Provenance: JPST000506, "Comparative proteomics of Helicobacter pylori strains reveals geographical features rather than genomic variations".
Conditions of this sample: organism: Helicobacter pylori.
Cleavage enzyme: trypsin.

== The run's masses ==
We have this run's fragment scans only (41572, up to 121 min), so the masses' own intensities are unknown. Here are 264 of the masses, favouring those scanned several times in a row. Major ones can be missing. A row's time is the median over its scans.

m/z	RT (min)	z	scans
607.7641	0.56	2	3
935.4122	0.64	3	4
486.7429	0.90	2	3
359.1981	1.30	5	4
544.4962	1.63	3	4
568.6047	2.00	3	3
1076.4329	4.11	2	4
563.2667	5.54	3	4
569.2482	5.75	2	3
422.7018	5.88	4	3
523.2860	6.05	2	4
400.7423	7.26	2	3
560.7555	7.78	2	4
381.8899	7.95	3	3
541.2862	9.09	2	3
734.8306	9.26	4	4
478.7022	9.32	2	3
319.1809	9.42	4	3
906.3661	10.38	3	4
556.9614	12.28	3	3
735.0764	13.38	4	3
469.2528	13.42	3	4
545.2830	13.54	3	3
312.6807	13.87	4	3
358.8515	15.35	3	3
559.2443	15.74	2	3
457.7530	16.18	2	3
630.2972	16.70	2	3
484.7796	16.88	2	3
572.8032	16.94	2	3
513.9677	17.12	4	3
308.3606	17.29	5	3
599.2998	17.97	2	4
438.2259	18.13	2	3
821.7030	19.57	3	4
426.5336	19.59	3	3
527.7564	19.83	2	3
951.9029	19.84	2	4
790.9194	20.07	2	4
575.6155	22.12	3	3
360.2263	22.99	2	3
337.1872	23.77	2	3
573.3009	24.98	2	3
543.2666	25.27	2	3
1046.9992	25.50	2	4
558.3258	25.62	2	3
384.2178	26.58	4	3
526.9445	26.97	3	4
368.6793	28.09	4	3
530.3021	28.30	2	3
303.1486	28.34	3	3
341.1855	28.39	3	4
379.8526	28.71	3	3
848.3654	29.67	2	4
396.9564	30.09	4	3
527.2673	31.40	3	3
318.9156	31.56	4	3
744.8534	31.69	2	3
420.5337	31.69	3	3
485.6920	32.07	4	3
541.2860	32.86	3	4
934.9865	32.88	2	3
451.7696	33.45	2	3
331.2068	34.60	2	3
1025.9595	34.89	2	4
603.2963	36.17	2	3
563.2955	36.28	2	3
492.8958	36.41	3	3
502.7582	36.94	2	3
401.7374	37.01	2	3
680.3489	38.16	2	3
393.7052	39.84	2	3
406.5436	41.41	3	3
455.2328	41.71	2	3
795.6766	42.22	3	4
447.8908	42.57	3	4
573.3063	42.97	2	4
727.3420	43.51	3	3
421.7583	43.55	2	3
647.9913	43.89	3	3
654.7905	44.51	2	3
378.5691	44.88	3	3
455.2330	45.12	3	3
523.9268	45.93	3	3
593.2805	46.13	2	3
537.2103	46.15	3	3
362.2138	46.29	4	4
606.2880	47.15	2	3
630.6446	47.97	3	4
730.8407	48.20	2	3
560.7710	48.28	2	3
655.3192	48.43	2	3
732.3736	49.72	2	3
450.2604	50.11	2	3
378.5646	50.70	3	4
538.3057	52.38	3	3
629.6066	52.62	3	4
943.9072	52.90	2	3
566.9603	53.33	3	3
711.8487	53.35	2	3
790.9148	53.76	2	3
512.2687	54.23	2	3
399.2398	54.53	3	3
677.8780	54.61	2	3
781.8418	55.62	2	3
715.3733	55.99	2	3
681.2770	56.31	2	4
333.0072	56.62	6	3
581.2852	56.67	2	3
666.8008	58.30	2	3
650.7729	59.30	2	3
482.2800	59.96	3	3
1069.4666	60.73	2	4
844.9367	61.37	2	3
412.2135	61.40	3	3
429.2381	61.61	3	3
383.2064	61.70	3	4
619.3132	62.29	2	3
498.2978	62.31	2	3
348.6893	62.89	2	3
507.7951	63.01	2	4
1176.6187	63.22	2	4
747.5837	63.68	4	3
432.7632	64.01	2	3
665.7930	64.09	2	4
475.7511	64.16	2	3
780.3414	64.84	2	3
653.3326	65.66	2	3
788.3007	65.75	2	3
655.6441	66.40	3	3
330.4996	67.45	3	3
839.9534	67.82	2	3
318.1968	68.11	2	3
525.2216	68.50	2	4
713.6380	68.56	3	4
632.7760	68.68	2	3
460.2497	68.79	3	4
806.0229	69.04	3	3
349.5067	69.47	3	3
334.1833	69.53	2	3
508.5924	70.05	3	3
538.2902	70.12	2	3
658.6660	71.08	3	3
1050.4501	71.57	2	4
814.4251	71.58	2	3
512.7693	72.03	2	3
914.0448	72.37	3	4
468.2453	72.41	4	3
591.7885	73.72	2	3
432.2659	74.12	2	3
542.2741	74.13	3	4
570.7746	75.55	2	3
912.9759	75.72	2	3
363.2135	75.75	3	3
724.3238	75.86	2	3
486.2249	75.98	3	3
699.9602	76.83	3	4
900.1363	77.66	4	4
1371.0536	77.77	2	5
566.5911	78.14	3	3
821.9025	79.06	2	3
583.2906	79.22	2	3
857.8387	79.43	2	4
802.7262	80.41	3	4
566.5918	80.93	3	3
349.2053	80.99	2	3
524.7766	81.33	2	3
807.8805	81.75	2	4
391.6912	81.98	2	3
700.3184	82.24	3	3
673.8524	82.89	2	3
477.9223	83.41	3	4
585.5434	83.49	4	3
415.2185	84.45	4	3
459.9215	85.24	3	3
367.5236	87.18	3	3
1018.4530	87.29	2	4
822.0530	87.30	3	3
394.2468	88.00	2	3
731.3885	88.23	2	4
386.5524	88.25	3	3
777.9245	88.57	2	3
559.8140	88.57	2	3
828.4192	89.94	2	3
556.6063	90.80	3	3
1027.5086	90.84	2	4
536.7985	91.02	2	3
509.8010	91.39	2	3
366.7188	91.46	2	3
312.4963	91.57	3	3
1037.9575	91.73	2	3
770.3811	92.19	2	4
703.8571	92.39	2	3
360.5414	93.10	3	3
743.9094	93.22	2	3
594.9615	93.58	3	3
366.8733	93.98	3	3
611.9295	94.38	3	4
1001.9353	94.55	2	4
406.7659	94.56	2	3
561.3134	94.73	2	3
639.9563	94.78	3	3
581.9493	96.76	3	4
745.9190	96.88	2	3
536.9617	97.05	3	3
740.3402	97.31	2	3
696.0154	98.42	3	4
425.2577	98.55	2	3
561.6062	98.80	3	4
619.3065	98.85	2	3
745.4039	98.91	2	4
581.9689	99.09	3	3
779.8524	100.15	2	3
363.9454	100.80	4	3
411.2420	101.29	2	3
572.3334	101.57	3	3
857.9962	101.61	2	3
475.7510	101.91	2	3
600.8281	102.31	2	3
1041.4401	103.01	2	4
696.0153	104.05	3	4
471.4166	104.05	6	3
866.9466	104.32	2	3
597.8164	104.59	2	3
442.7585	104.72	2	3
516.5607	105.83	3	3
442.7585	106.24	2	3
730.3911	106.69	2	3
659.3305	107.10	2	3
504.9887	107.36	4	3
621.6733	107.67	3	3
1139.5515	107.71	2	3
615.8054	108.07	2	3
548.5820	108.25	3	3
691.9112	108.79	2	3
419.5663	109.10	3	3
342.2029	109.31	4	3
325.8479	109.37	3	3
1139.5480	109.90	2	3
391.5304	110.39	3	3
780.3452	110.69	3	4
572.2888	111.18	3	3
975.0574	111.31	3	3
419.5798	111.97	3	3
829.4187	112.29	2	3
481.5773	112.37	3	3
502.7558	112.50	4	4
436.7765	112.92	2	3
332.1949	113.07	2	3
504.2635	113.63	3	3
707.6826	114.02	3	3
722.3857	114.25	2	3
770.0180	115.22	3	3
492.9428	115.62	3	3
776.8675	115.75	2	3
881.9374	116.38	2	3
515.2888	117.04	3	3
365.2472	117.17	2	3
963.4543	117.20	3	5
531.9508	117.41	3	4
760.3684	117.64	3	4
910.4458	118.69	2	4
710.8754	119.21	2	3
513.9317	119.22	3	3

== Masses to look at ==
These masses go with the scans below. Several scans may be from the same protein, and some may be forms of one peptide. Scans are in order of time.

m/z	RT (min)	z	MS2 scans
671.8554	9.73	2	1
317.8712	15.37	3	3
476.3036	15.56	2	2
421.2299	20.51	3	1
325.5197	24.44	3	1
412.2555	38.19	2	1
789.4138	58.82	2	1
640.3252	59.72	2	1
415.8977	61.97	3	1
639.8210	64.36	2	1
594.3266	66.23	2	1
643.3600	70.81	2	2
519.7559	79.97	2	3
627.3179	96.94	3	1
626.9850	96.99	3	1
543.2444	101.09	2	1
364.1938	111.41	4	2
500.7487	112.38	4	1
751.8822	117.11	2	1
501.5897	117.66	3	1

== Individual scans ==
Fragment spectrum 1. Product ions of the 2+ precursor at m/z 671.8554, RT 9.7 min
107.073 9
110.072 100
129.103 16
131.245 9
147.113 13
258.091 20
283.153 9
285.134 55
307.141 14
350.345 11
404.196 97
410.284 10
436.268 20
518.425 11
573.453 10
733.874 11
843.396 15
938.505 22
Putative IDs: unassigned

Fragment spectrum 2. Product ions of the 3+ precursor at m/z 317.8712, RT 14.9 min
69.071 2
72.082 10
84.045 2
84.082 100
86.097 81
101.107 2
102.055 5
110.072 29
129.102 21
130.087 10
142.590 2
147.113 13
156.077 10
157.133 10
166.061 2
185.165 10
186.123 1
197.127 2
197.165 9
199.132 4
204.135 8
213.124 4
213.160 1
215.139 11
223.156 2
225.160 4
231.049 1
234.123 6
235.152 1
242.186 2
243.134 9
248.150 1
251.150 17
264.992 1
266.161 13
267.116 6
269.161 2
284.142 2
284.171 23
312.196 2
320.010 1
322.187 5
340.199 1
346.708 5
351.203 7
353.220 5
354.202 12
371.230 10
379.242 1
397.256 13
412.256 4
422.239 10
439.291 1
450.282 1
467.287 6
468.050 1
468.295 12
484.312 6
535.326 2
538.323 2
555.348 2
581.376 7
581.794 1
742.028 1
Putative IDs:
1) KLELALHK | 0.99
From: Putative biopolymer transport protein ExbB-like 2 (HP_1445, O25986) (or a close relative)
Peak identities: imm(E-H2O) (84.045); imm(K-NH3) (84.082); imm(L/I) (86.097); a1 (101.107); imm(E) (102.055); imm(H) (110.072); y1-H2O (129.102); y1-NH3 (130.087); y2++ (142.590); y1 (147.113); y3++ (199.132); internal-LE-CO (215.139); internal-LH-CO (223.156); b2-NH3 (225.160); b2 (242.186); internal-LE (243.134); internal-LH (251.150); y2-H2O (266.161); y2 (284.171); prec-NH3+++ (312.196); internal-ALH (322.187); y6-H2O++ (346.708); b3-H2O (353.220); b3-NH3 (354.202); b3 (371.230); y3-H2O (379.242); y3 (397.256); y7++ (412.256); y4-H2O (450.282); b4-NH3 (467.287); y4 (468.295); b4 (484.312); b5-NH3 (538.323); b5 (555.348); y5 (581.376)

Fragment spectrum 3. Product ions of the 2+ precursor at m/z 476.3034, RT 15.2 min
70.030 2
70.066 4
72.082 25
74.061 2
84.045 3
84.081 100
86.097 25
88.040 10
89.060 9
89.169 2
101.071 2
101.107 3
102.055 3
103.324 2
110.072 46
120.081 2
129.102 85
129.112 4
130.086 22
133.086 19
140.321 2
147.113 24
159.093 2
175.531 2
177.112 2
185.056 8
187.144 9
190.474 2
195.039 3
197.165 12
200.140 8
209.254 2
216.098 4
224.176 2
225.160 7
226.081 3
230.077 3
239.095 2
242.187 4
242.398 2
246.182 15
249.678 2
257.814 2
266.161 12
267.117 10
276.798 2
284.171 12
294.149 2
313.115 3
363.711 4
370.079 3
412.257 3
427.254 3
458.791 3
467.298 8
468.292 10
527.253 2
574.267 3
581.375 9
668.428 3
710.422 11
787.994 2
The same neutral mass as scan 2, at another charge and at about the same time. Recurring here: that scan's b2, y1, y2, y4, y5 and y7++.
Putative IDs:
1) KLELALHK | 0.99
From: Putative biopolymer transport protein ExbB-like 2 (HP_1445, O25986) (or a close relative)
Peak identities: imm(E-H2O) (84.045); imm(K-NH3) (84.081); imm(L/I) (86.097); a1 (101.107); imm(E) (102.055); imm(H) (110.072); y1-H2O (129.102); y1-NH3 (130.086); y1 (147.113); b2-H2O (224.176); b2-NH3 (225.160); b2 (242.187); y2-H2O (266.161); y2 (284.171); y7++ (412.257); internal-LELA (427.254); prec-H2O++ (467.298); y4 (468.292); y5 (581.375); b6 (668.428); y6 (710.422)

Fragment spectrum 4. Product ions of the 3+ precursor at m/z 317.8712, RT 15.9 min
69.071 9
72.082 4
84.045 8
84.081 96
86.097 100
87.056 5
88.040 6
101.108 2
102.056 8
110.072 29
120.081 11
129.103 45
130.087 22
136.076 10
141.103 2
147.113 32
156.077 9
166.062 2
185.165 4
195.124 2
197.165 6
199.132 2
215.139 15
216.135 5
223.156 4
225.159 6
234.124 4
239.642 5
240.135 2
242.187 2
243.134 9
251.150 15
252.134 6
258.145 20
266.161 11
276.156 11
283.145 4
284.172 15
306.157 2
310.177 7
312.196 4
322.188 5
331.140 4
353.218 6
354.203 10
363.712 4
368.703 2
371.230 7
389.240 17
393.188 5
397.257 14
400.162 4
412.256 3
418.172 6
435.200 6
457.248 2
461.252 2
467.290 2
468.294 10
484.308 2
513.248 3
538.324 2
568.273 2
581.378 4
The same precursor as scan 2. Recurring here: that scan's b4, y1, y2, y3, y3++, y4, y5 and y7++.
Putative IDs:
1) KLELALHK | 0.99
From: Putative biopolymer transport protein ExbB-like 2 (HP_1445, O25986) (or a close relative)
Peak identities: imm(E-H2O) (84.045); imm(K-NH3) (84.081); imm(L/I) (86.097); a1 (101.108); imm(E) (102.056); imm(H) (110.072); y1-H2O (129.103); y1-NH3 (130.087); y1 (147.113); y3++ (199.132); internal-LE-CO (215.139); internal-LH-CO (223.156); b2-NH3 (225.159); b2 (242.187); internal-LE (243.134); internal-LH (251.150); y2-H2O (266.161); y2 (284.172); prec-NH3+++ (312.196); internal-ALH (322.188); b3-H2O (353.218); b3-NH3 (354.203); b3 (371.230); y3 (397.257); y7++ (412.256); b4-NH3 (467.290); y4 (468.294); b4 (484.308); b5-NH3 (538.324); y5 (581.378)

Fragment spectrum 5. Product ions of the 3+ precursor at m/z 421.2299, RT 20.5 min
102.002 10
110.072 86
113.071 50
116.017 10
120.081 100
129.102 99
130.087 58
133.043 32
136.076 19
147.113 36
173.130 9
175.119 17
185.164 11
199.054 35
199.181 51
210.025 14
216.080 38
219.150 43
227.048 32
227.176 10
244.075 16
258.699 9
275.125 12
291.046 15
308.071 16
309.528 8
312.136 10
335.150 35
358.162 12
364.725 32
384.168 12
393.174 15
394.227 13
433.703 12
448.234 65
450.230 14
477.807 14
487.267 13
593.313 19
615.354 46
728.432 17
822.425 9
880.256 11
Putative IDs:
1) C(cam)M(ox)ILLNRPTK | 0.90
From: ABC transporter ATP-binding protein (HGK51_07090, A0ABD7CF21)
Peak identities: y1-H2O (129.102); y1-NH3 (130.087); a1 (133.043); y1 (147.113); b2-CH4SO (244.075); b2 (308.071); y6++ (364.725); b7-H2O++ (450.230); y8++ (477.807); y5 (615.354); y6 (728.432)

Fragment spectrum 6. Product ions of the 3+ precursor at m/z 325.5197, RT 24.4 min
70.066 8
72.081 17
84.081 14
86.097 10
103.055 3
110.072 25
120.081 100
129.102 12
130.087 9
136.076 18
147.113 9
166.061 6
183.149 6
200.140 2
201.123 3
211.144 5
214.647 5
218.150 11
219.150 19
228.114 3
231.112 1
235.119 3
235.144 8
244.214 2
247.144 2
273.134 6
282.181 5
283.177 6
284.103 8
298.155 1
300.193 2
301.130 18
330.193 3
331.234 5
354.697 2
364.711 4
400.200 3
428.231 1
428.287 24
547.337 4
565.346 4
Putative IDs:
1) FVYHPLAK | 0.99
From: Ribosomal RNA small subunit methyltransferase E (F7218_06850, A0A7K1P1K3)
Peak identities: imm(P) (70.066); imm(V) (72.081); imm(K-NH3) (84.081); imm(L/I) (86.097); imm(H) (110.072); imm(F) (120.081); y1-H2O (129.102); y1-NH3 (130.087); imm(Y) (136.076); y1 (147.113); internal-PL-CO (183.149); y2-H2O (200.140); y2-NH3 (201.123); internal-PL (211.144); y4++ (214.647); y2 (218.150); a2 (219.150); internal-HP (235.119); b2 (247.144); internal-YH-CO (273.134); internal-PLA (282.181); y5++ (283.177); internal-YH (301.130); y3 (331.234); y6++ (364.711); internal-VYH (400.200); y4 (428.287); y5 (565.346)

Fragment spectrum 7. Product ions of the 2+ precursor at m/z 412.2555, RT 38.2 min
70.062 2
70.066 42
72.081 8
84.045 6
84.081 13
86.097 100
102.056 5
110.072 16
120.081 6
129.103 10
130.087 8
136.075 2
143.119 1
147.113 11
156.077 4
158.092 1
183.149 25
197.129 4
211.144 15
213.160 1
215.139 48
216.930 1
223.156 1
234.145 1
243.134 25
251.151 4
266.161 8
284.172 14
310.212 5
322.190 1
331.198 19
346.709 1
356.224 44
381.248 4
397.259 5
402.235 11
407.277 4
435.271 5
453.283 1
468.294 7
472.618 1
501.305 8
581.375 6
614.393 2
Compared with scan 2, the neutral mass is about 128.10 Da lighter. The peaks in common include that scan's y1, y2, y3, y4 and y5. Moved by the same mass: scan 2's b3 to 243.134 (b2 here).
Putative IDs:
1) LELALHK | 0.99
From: Putative biopolymer transport protein ExbB-like 2 (HP_1445, O25986) (or a close relative)
Peak identities: imm(E-H2O) (84.045); imm(K-NH3) (84.081); imm(L/I) (86.097); imm(E) (102.056); imm(H) (110.072); y1-H2O (129.103); y1-NH3 (130.087); y1 (147.113); a2 (215.139); internal-LH-CO (223.156); b2 (243.134); internal-LH (251.151); y2-H2O (266.161); y2 (284.172); internal-ALH (322.190); y6-H2O++ (346.709); y3 (397.259); internal-LALH (435.271); y4 (468.294); y5 (581.375)

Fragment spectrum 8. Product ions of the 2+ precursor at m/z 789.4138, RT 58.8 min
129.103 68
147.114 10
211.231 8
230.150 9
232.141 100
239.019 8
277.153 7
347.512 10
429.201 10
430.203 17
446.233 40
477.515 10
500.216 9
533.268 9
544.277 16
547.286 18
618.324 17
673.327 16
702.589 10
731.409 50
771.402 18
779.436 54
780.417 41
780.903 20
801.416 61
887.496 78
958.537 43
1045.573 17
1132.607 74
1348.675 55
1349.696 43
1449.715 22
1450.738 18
Putative IDs: none found

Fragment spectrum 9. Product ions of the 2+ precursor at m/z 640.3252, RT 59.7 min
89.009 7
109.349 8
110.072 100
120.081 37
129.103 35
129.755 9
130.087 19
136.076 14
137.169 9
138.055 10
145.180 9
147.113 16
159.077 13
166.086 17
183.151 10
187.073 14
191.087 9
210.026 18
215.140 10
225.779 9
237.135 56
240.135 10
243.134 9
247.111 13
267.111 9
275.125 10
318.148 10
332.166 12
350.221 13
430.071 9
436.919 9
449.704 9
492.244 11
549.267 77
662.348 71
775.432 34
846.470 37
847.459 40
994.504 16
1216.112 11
Putative IDs:
1) GEVM(ox)AILGGSGSGK picked at isotope +1 | 0.99
From: ABC transporter ATP-binding protein (HGK51_07090, A0ABD7CF21)
Peak identities: y1-H2O (129.103); y1-NH3 (130.087); y1 (147.113); a2 (159.077); b2 (187.073); internal-VM(ox)A (318.148); internal-M(ox)AI (332.166); y6 (492.244); y7 (549.267); y8 (662.348); y9 (775.432); y10 (846.470)

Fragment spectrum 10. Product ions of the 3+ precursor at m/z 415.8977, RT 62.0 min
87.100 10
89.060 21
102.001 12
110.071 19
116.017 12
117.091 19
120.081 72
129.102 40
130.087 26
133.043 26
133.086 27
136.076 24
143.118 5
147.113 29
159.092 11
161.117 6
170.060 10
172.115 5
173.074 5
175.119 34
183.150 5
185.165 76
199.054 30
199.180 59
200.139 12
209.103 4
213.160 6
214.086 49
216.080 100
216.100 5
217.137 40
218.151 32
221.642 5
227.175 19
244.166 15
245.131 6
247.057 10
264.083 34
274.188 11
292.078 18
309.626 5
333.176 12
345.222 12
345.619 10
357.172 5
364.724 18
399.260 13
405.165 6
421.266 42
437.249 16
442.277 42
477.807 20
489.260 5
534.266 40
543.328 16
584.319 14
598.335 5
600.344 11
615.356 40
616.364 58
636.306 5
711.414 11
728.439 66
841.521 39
Compared with scan 5, this peptide measures about 16.00 Da lighter. Shared peaks include scan 5's y1, y5, y6, y6++ and y8++. Moved by the same mass: that scan's b2 to 292.078.
Putative IDs:
1) C(cam)MILLNRPTK | 0.99
From: ABC transporter ATP-binding protein (HGK51_07090, A0ABD7CF21)
Peak identities: y1-H2O (129.102); y1-NH3 (130.087); a1 (133.043); y1 (147.113); a2 (264.083); b2 (292.078); y6++ (364.724); b3 (405.165); y7++ (421.266); y8++ (477.807); y9++ (543.328); y5-NH3 (598.335); y5 (615.356); y6-NH3 (711.414); y6 (728.439); y7 (841.521)

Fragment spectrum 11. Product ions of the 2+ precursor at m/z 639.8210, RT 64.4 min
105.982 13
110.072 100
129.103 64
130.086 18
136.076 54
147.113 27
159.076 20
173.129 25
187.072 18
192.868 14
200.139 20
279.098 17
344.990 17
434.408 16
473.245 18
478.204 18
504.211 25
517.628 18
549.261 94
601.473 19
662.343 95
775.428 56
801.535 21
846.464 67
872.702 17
Putative IDs:
1) GEVM(ox)AILGGSGSGK | 0.90
From: ABC transporter ATP-binding protein (HGK51_07090, A0ABD7CF21)
Peak identities: y1-H2O (129.103); y1-NH3 (130.086); y1 (147.113); a2 (159.076); b2 (187.072); b5 (504.211); y7 (549.261); y8 (662.343); y9 (775.428); y10 (846.464)

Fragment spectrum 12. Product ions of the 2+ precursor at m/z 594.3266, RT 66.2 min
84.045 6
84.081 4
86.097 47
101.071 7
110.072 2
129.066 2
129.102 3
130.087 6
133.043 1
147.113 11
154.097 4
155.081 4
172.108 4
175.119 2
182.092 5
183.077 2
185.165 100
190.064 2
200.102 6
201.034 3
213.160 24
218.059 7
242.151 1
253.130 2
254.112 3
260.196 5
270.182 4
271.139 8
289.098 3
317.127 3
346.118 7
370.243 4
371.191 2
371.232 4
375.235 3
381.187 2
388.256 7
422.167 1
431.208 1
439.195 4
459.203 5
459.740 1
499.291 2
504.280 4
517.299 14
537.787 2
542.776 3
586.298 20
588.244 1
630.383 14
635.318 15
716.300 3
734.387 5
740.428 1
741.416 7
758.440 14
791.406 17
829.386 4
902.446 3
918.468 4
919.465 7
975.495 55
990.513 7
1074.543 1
Putative IDs:
1) LVGC(cam)QIEQIK | 0.99
From: Uncharacterized protein (B0X69_02075, A0A2A6TCI9)
Peak identities: imm(E-H2O) (84.045); imm(K-NH3) (84.081); imm(L/I) (86.097); imm(Q) (101.071); y1-H2O (129.102); y1-NH3 (130.087); imm(C(cam)) (133.043); y1 (147.113); a2 (185.165); internal-GC(cam)-CO (190.064); b2 (213.160); internal-GC(cam) (218.059); internal-QI (242.151); y2 (260.196); b3 (270.182); internal-C(cam)Q (289.098); internal-VGC(cam) (317.127); internal-GC(cam)Q (346.118); y3-H2O (370.243); internal-QIE (371.191); y3-NH3 (371.232); y3 (388.256); internal-GC(cam)QI (459.203); y7++ (459.740); y4-H2O (499.291); y4 (517.299); y9++ (537.787); y5 (630.383); y6-H2O (740.428); y6-NH3 (741.416); y6 (758.440); y7 (918.468); y8 (975.495)
Looks chimeric with: QAAQGVMESLR [z=2] - y1 (175.119); b2 (200.102); b3 (271.139); y3 (375.235); y4 (504.280); y5 (635.318); y6 (734.387); y7 (791.406); y8 (919.465)

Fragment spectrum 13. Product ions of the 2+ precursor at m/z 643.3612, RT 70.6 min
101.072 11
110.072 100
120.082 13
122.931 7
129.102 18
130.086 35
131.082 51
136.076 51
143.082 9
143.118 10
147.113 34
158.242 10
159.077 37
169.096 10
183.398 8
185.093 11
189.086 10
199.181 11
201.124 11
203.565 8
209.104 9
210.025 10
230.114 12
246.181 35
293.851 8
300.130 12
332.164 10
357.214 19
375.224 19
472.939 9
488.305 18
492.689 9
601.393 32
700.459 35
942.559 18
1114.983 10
Putative IDs:
1) SAANNQVLIEVK | 0.99
From: ABC transporter ATP-binding protein (HGK51_07090, A0ABD7CF21)
Peak identities: imm(Q) (101.072); y1-H2O (129.102); y1-NH3 (130.086); a2 (131.082); internal-AA (143.082); y1 (147.113); b2 (159.077); b3 (230.114); y2 (246.181); internal-ANN (300.130); y3-H2O (357.214); y3 (375.224); y4 (488.305); y5 (601.393); y6 (700.459); y8 (942.559)

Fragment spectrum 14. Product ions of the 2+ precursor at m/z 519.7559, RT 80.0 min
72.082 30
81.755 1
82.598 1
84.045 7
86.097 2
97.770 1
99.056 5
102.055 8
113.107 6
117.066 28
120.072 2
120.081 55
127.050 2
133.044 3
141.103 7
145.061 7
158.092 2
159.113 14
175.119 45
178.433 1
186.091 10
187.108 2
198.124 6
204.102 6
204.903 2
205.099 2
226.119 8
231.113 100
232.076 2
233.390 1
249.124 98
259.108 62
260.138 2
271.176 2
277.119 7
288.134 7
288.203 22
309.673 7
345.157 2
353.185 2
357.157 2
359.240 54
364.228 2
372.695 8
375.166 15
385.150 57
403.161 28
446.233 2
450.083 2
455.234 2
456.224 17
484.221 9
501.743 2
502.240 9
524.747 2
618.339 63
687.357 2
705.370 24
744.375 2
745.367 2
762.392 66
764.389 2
Putative IDs:
1) EFGSVC(cam)ALR | 0.99
From: Uncharacterized protein (B0X69_02075, A0A2A6TCI9)
Peak identities: imm(V) (72.082); imm(E-H2O) (84.045); imm(L/I) (86.097); a1 (102.055); internal-GS-CO (117.066); imm(F) (120.081); internal-GS-H2O (127.050); imm(C(cam)) (133.044); internal-GS (145.061); y1-NH3 (158.092); internal-SV-CO (159.113); y1 (175.119); internal-SV (187.108); internal-FG (205.099); internal-C(cam)A (232.076); a2 (249.124); b2-H2O (259.108); y4++ (260.138); y2-NH3 (271.176); b2 (277.119); y2 (288.203); y5++ (309.673); internal-C(cam)AL (345.157); y3 (359.240); y7-H2O++ (372.695); b4-H2O (403.161); y8-H2O++ (446.233); y8++ (455.234); y4-NH3 (502.240); y5 (618.339); y6-H2O (687.357); y6 (705.370); y7-H2O (744.375); y7-NH3 (745.367); y7 (762.392)

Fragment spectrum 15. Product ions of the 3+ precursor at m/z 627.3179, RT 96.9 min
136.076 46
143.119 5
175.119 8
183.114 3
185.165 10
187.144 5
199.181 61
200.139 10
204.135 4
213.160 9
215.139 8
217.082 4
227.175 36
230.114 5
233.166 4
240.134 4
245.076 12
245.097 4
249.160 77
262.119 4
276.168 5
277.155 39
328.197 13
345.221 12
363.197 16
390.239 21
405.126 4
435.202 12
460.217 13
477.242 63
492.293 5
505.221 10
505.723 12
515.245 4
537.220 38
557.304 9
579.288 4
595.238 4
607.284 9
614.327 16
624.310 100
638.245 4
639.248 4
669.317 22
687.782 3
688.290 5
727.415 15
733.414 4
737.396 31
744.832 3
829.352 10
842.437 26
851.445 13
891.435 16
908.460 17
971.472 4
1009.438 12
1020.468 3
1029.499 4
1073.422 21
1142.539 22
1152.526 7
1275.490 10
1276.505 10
Putative IDs:
1) KAQTQGLDEGNLFNSTR picked at isotope +1 | 0.99
From: ABC transporter ATP-binding protein (HGK51_07090, A0ABD7CF21)
Peak identities: y1 (175.119); b2-NH3 (183.114); b2 (200.139); internal-DE-CO (217.082); internal-QT (230.114); internal-DE (245.076); internal-FN (262.119); y2 (276.168); b3 (328.197); y3 (363.197); y4-NH3 (460.217); y4 (477.242); b5 (557.304); y5-NH3 (607.284); b6 (614.327); y5 (624.310); b7 (727.415); y6 (737.396); b8 (842.437); y7 (851.445); y8-NH3 (891.435); y8 (908.460); b9 (971.472); y9-NH3 (1020.468); b11 (1142.539); y10 (1152.526)

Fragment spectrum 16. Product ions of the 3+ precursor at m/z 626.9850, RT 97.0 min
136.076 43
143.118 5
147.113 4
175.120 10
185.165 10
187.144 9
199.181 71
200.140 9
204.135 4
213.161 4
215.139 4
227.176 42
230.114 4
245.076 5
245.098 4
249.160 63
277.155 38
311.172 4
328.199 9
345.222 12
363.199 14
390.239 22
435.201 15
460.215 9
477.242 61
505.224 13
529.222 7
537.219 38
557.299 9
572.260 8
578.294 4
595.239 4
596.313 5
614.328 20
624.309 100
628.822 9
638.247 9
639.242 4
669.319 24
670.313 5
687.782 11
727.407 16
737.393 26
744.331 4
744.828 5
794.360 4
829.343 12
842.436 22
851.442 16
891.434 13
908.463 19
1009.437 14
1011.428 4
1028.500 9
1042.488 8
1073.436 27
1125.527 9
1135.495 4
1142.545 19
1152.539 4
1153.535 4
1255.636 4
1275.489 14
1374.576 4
Putative IDs:
1) KAQTQGLDEGNLFNSTR | 0.99
From: ABC transporter ATP-binding protein (HGK51_07090, A0ABD7CF21)
Peak identities: y1 (175.120); b2 (200.140); internal-QT (230.114); internal-DE (245.076); b3-NH3 (311.172); b3 (328.199); y3 (363.199); y4-NH3 (460.215); y4 (477.242); b5 (557.299); b6-H2O (596.313); b6 (614.328); y5 (624.309); b7 (727.407); y6 (737.393); b8 (842.436); y7 (851.442); y8-NH3 (891.434); y8 (908.463); b10 (1028.500); b11-NH3 (1125.527); y10-NH3 (1135.495); b11 (1142.545); y10 (1152.539); y10 iso1 (1153.535); b12 (1255.636)
Looks chimeric with: ILYIVSDPM(ox)C(cam)PHC(cam)QK [z=3] - y1 (147.113); b2 (227.176); b3 (390.239); y3 (435.201); y4 (572.260); y5 (669.319); y6 (829.343); y8 (1073.436); y10 (1275.489)

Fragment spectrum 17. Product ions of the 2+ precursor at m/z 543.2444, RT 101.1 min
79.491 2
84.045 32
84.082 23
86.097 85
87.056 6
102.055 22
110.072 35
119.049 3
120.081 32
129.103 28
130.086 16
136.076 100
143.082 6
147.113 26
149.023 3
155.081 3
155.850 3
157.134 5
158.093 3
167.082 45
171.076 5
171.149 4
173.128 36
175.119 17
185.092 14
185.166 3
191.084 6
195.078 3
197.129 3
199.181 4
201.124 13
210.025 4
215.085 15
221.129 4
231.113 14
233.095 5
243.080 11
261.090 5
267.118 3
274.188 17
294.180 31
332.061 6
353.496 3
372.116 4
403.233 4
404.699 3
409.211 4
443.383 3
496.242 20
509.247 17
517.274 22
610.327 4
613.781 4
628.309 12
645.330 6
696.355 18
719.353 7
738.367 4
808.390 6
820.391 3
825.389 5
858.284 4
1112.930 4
Putative IDs:
1) EMESLSDFK | 0.99
From: tRNA threonylcarbamoyladenosine biosynthesis protein TsaB (HGK51_02020, A0ABD7CC95)
Peak identities: imm(E-H2O) (84.045); imm(K-NH3) (84.082); imm(L/I) (86.097); a1 (102.055); imm(F) (120.081); y1-H2O (129.103); y1-NH3 (130.086); y1 (147.113); a2 (233.095); b2-H2O (243.080); b2 (261.090); y2 (294.180); b3-H2O (372.116); y3 (409.211); y4 (496.242); y6 (696.355); y7 (825.389)
Looks chimeric with: QFYQNEVR [z=2] - y1 (175.119); y2 (274.188); y3 (403.233); y4 (517.274); y5 (645.330); y6 (808.390)

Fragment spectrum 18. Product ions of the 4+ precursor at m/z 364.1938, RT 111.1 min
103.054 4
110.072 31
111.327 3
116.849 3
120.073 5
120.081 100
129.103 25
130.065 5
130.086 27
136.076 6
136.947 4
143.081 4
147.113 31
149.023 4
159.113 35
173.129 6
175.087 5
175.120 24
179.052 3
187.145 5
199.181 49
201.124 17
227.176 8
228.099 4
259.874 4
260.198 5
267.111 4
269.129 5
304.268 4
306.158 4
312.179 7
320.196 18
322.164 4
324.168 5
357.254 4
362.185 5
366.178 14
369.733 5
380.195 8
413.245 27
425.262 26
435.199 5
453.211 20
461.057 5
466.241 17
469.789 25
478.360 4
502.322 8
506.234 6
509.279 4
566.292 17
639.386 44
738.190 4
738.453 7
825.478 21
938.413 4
Putative IDs:
1) DLHSAFGSTIIHR | 0.99
From: ABC transporter ATP-binding protein (HGK51_07090, A0ABD7CF21)
Peak identities: imm(H) (110.072); imm(F) (120.081); y1 (175.120); internal-II-CO (199.181); a2 (201.124); internal-II (227.176); y2 (312.179); y5++ (320.196); b3 (366.178); y3 (425.262); b4-H2O (435.199); b4 (453.211); b5-H2O (506.234); y5 (639.386)

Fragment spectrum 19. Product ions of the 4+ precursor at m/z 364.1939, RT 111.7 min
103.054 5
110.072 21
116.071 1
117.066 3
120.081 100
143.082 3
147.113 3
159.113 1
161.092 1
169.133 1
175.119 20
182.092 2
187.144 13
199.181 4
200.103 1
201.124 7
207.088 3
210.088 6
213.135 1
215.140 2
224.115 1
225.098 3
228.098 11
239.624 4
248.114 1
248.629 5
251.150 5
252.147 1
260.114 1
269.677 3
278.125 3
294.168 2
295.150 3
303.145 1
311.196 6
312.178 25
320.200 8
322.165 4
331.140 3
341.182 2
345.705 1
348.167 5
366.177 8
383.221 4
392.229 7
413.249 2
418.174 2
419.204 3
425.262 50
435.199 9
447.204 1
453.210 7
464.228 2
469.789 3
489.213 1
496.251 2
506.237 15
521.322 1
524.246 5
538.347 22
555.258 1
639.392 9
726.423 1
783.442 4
Same precursor as scan 18. The peaks in common include scan 18's b3, b4, y1, y2, y3, y5 and y5++.
Putative IDs:
1) DLHSAFGSTIIHR | 0.99
From: ABC transporter ATP-binding protein (HGK51_07090, A0ABD7CF21)
Peak identities: imm(H) (110.072); imm(F) (120.081); y1 (175.119); internal-TI-CO (187.144); a2 (201.124); internal-HS-H2O (207.088); y3++ (213.135); internal-TI (215.140); internal-HS (225.098); internal-LH (251.150); y4++ (269.677); y2-H2O (294.168); y2-NH3 (295.150); y5-H2O++ (311.196); y2 (312.178); y5++ (320.200); b3-H2O (348.167); b3 (366.177); y7-H2O++ (383.221); y7++ (392.229); y3 (425.262); b4-H2O (435.199); b4 (453.210); a5 (496.251); b5-H2O (506.237); y4-NH3 (521.322); b5 (524.246); y4 (538.347); y5 (639.392); y6 (726.423); y7 (783.442)

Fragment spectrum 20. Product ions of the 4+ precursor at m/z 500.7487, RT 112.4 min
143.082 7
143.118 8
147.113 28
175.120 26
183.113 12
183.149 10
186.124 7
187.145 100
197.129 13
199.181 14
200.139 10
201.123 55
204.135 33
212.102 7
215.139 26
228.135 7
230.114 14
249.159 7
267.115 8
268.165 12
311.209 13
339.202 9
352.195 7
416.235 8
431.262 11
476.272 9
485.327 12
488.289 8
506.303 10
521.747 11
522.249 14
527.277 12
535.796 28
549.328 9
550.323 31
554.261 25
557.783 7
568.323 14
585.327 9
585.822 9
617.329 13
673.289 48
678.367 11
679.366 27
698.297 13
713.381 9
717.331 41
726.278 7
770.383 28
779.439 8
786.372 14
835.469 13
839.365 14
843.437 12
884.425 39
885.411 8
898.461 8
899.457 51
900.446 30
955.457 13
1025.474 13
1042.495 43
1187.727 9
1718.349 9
Putative IDs: unidentified
Part of the spectrum fits: KVGGKEEITQVATISANSDHNIGK [z=5] - y1 (147.113); y2 (204.135); y4 (431.262); y5 (568.323); y7 (770.383); y8 (884.425); y9 (955.457); y10 (1042.495)

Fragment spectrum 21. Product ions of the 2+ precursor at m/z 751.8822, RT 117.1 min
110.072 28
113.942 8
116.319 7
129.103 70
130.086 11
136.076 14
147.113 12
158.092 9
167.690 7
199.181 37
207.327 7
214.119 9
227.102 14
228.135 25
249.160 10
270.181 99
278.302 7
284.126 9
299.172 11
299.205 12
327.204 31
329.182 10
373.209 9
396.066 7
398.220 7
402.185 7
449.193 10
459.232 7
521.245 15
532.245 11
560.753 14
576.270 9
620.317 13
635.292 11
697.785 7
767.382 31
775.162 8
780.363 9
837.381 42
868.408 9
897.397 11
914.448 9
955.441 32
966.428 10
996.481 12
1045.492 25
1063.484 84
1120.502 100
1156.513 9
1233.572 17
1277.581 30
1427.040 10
Putative IDs:
1) GVIIGPEGGFSGQER | 0.99
From: Ribosomal RNA small subunit methyltransferase E (F7218_06850, A0A7K1P1K3)
Peak identities: a2 (129.103); y1-NH3 (158.092); internal-PE (227.102); b3 (270.181); internal-GPE (284.126); y10++ (532.245); y11++ (560.753); y5 (576.270); y7 (780.363); y8 (837.381); y9 (966.428); y10 (1063.484); y11 (1120.502); y12 (1233.572)
Looks chimeric with: VQTMMQDLANPEK [z=2] - y1 (147.113); b2 (228.135); b3 (329.182); y3 (373.209); y9 (1045.492); y11 (1277.581)

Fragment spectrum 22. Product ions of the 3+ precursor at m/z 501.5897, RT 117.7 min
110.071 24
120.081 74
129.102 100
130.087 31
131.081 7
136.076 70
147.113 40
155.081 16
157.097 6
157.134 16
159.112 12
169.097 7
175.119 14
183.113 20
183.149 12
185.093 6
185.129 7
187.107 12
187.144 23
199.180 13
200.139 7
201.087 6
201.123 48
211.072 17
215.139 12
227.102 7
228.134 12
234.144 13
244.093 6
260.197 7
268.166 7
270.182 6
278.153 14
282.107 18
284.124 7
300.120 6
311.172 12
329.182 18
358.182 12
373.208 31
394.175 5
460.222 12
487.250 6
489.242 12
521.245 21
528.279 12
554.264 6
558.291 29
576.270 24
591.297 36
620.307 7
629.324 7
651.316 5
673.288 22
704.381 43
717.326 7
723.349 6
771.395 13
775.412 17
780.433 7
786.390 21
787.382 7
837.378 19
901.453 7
Same neutral mass as scan 21, at another charge. Shared peaks include scan 21's b3, y5 and y8.
Putative IDs:
1) GVIIGPEGGFSGQER | 0.98
From: Ribosomal RNA small subunit methyltransferase E (F7218_06850, A0A7K1P1K3)
Peak identities: imm(F) (120.081); a2 (129.102); b2 (157.097); y1 (175.119); internal-EGG (244.093); internal-IGP (268.166); b3 (270.182); internal-GPE (284.124); y4 (489.242); y5 (576.270); y6 (723.349); b9 (780.433); y8 (837.378)

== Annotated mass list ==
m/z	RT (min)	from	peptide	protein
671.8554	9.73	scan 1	unassigned	-
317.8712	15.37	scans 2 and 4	KLELALHK	HP_1445 (or a close relative)
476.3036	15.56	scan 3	KLELALHK	HP_1445 (or a close relative)
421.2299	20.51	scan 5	C(cam)M(ox)ILLNRPTK	ABC transporter ATP-binding protein (A0ABD7CF21)
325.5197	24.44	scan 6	FVYHPLAK	Ribosomal RNA small subunit methyltransferase E (A0A7K1P1K3)
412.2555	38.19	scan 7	LELALHK	HP_1445 (or a close relative)
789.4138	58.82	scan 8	unassigned	-
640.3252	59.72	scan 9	GEVM(ox)AILGGSGSGK picked at isotope +1	ABC transporter ATP-binding protein (A0ABD7CF21)
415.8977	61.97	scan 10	C(cam)MILLNRPTK	ABC transporter ATP-binding protein (A0ABD7CF21)
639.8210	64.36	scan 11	GEVM(ox)AILGGSGSGK	ABC transporter ATP-binding protein (A0ABD7CF21)
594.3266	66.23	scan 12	LVGC(cam)QIEQIK	Uncharacterized protein (A0A2A6TCI9)
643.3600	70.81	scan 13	SAANNQVLIEVK	ABC transporter ATP-binding protein (A0ABD7CF21)
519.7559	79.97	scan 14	EFGSVC(cam)ALR	Uncharacterized protein (A0A2A6TCI9)
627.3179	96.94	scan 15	KAQTQGLDEGNLFNSTR picked at isotope +1	ABC transporter ATP-binding protein (A0ABD7CF21)
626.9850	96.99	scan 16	KAQTQGLDEGNLFNSTR	ABC transporter ATP-binding protein (A0ABD7CF21)
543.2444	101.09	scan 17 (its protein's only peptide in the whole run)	EMESLSDFK	tRNA threonylcarbamoyladenosine biosynthesis protein TsaB (A0ABD7CC95) (rests on one peptide)
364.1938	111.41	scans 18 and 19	DLHSAFGSTIIHR	ABC transporter ATP-binding protein (A0ABD7CF21)
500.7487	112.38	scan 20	unassigned	-
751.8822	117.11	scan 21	GVIIGPEGGFSGQER	Ribosomal RNA small subunit methyltransferase E (A0A7K1P1K3)
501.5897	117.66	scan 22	GVIIGPEGGFSGQER	Ribosomal RNA small subunit methyltransferase E (A0A7K1P1K3)

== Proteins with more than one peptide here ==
- Scans 2, 3, 4 and 7: 2 peptides of Putative biopolymer transport protein ExbB-like 2 (HP_1445, O25986). These scans cover residues 44-51 of its 150 residues. Each could also come from a close relative.
- Scans 5, 9, 10, 11, 13, 15, 16, 18 and 19: 5 peptides of ABC transporter ATP-binding protein (HGK51_07090, A0ABD7CF21). These scans cover residues 2-26, 35-48, 54-63 and 237-253 of its 261 residues.
- Scans 6, 21 and 22: 2 peptides of Ribosomal RNA small subunit methyltransferase E (F7218_06850, A0A7K1P1K3). These scans cover residues 3-10 and 180-194 of its 226 residues.
- Scans 12 and 14: 2 peptides of Uncharacterized protein (B0X69_02075, A0A2A6TCI9). These scans cover residues 146-155 and 180-188 of its 188 residues.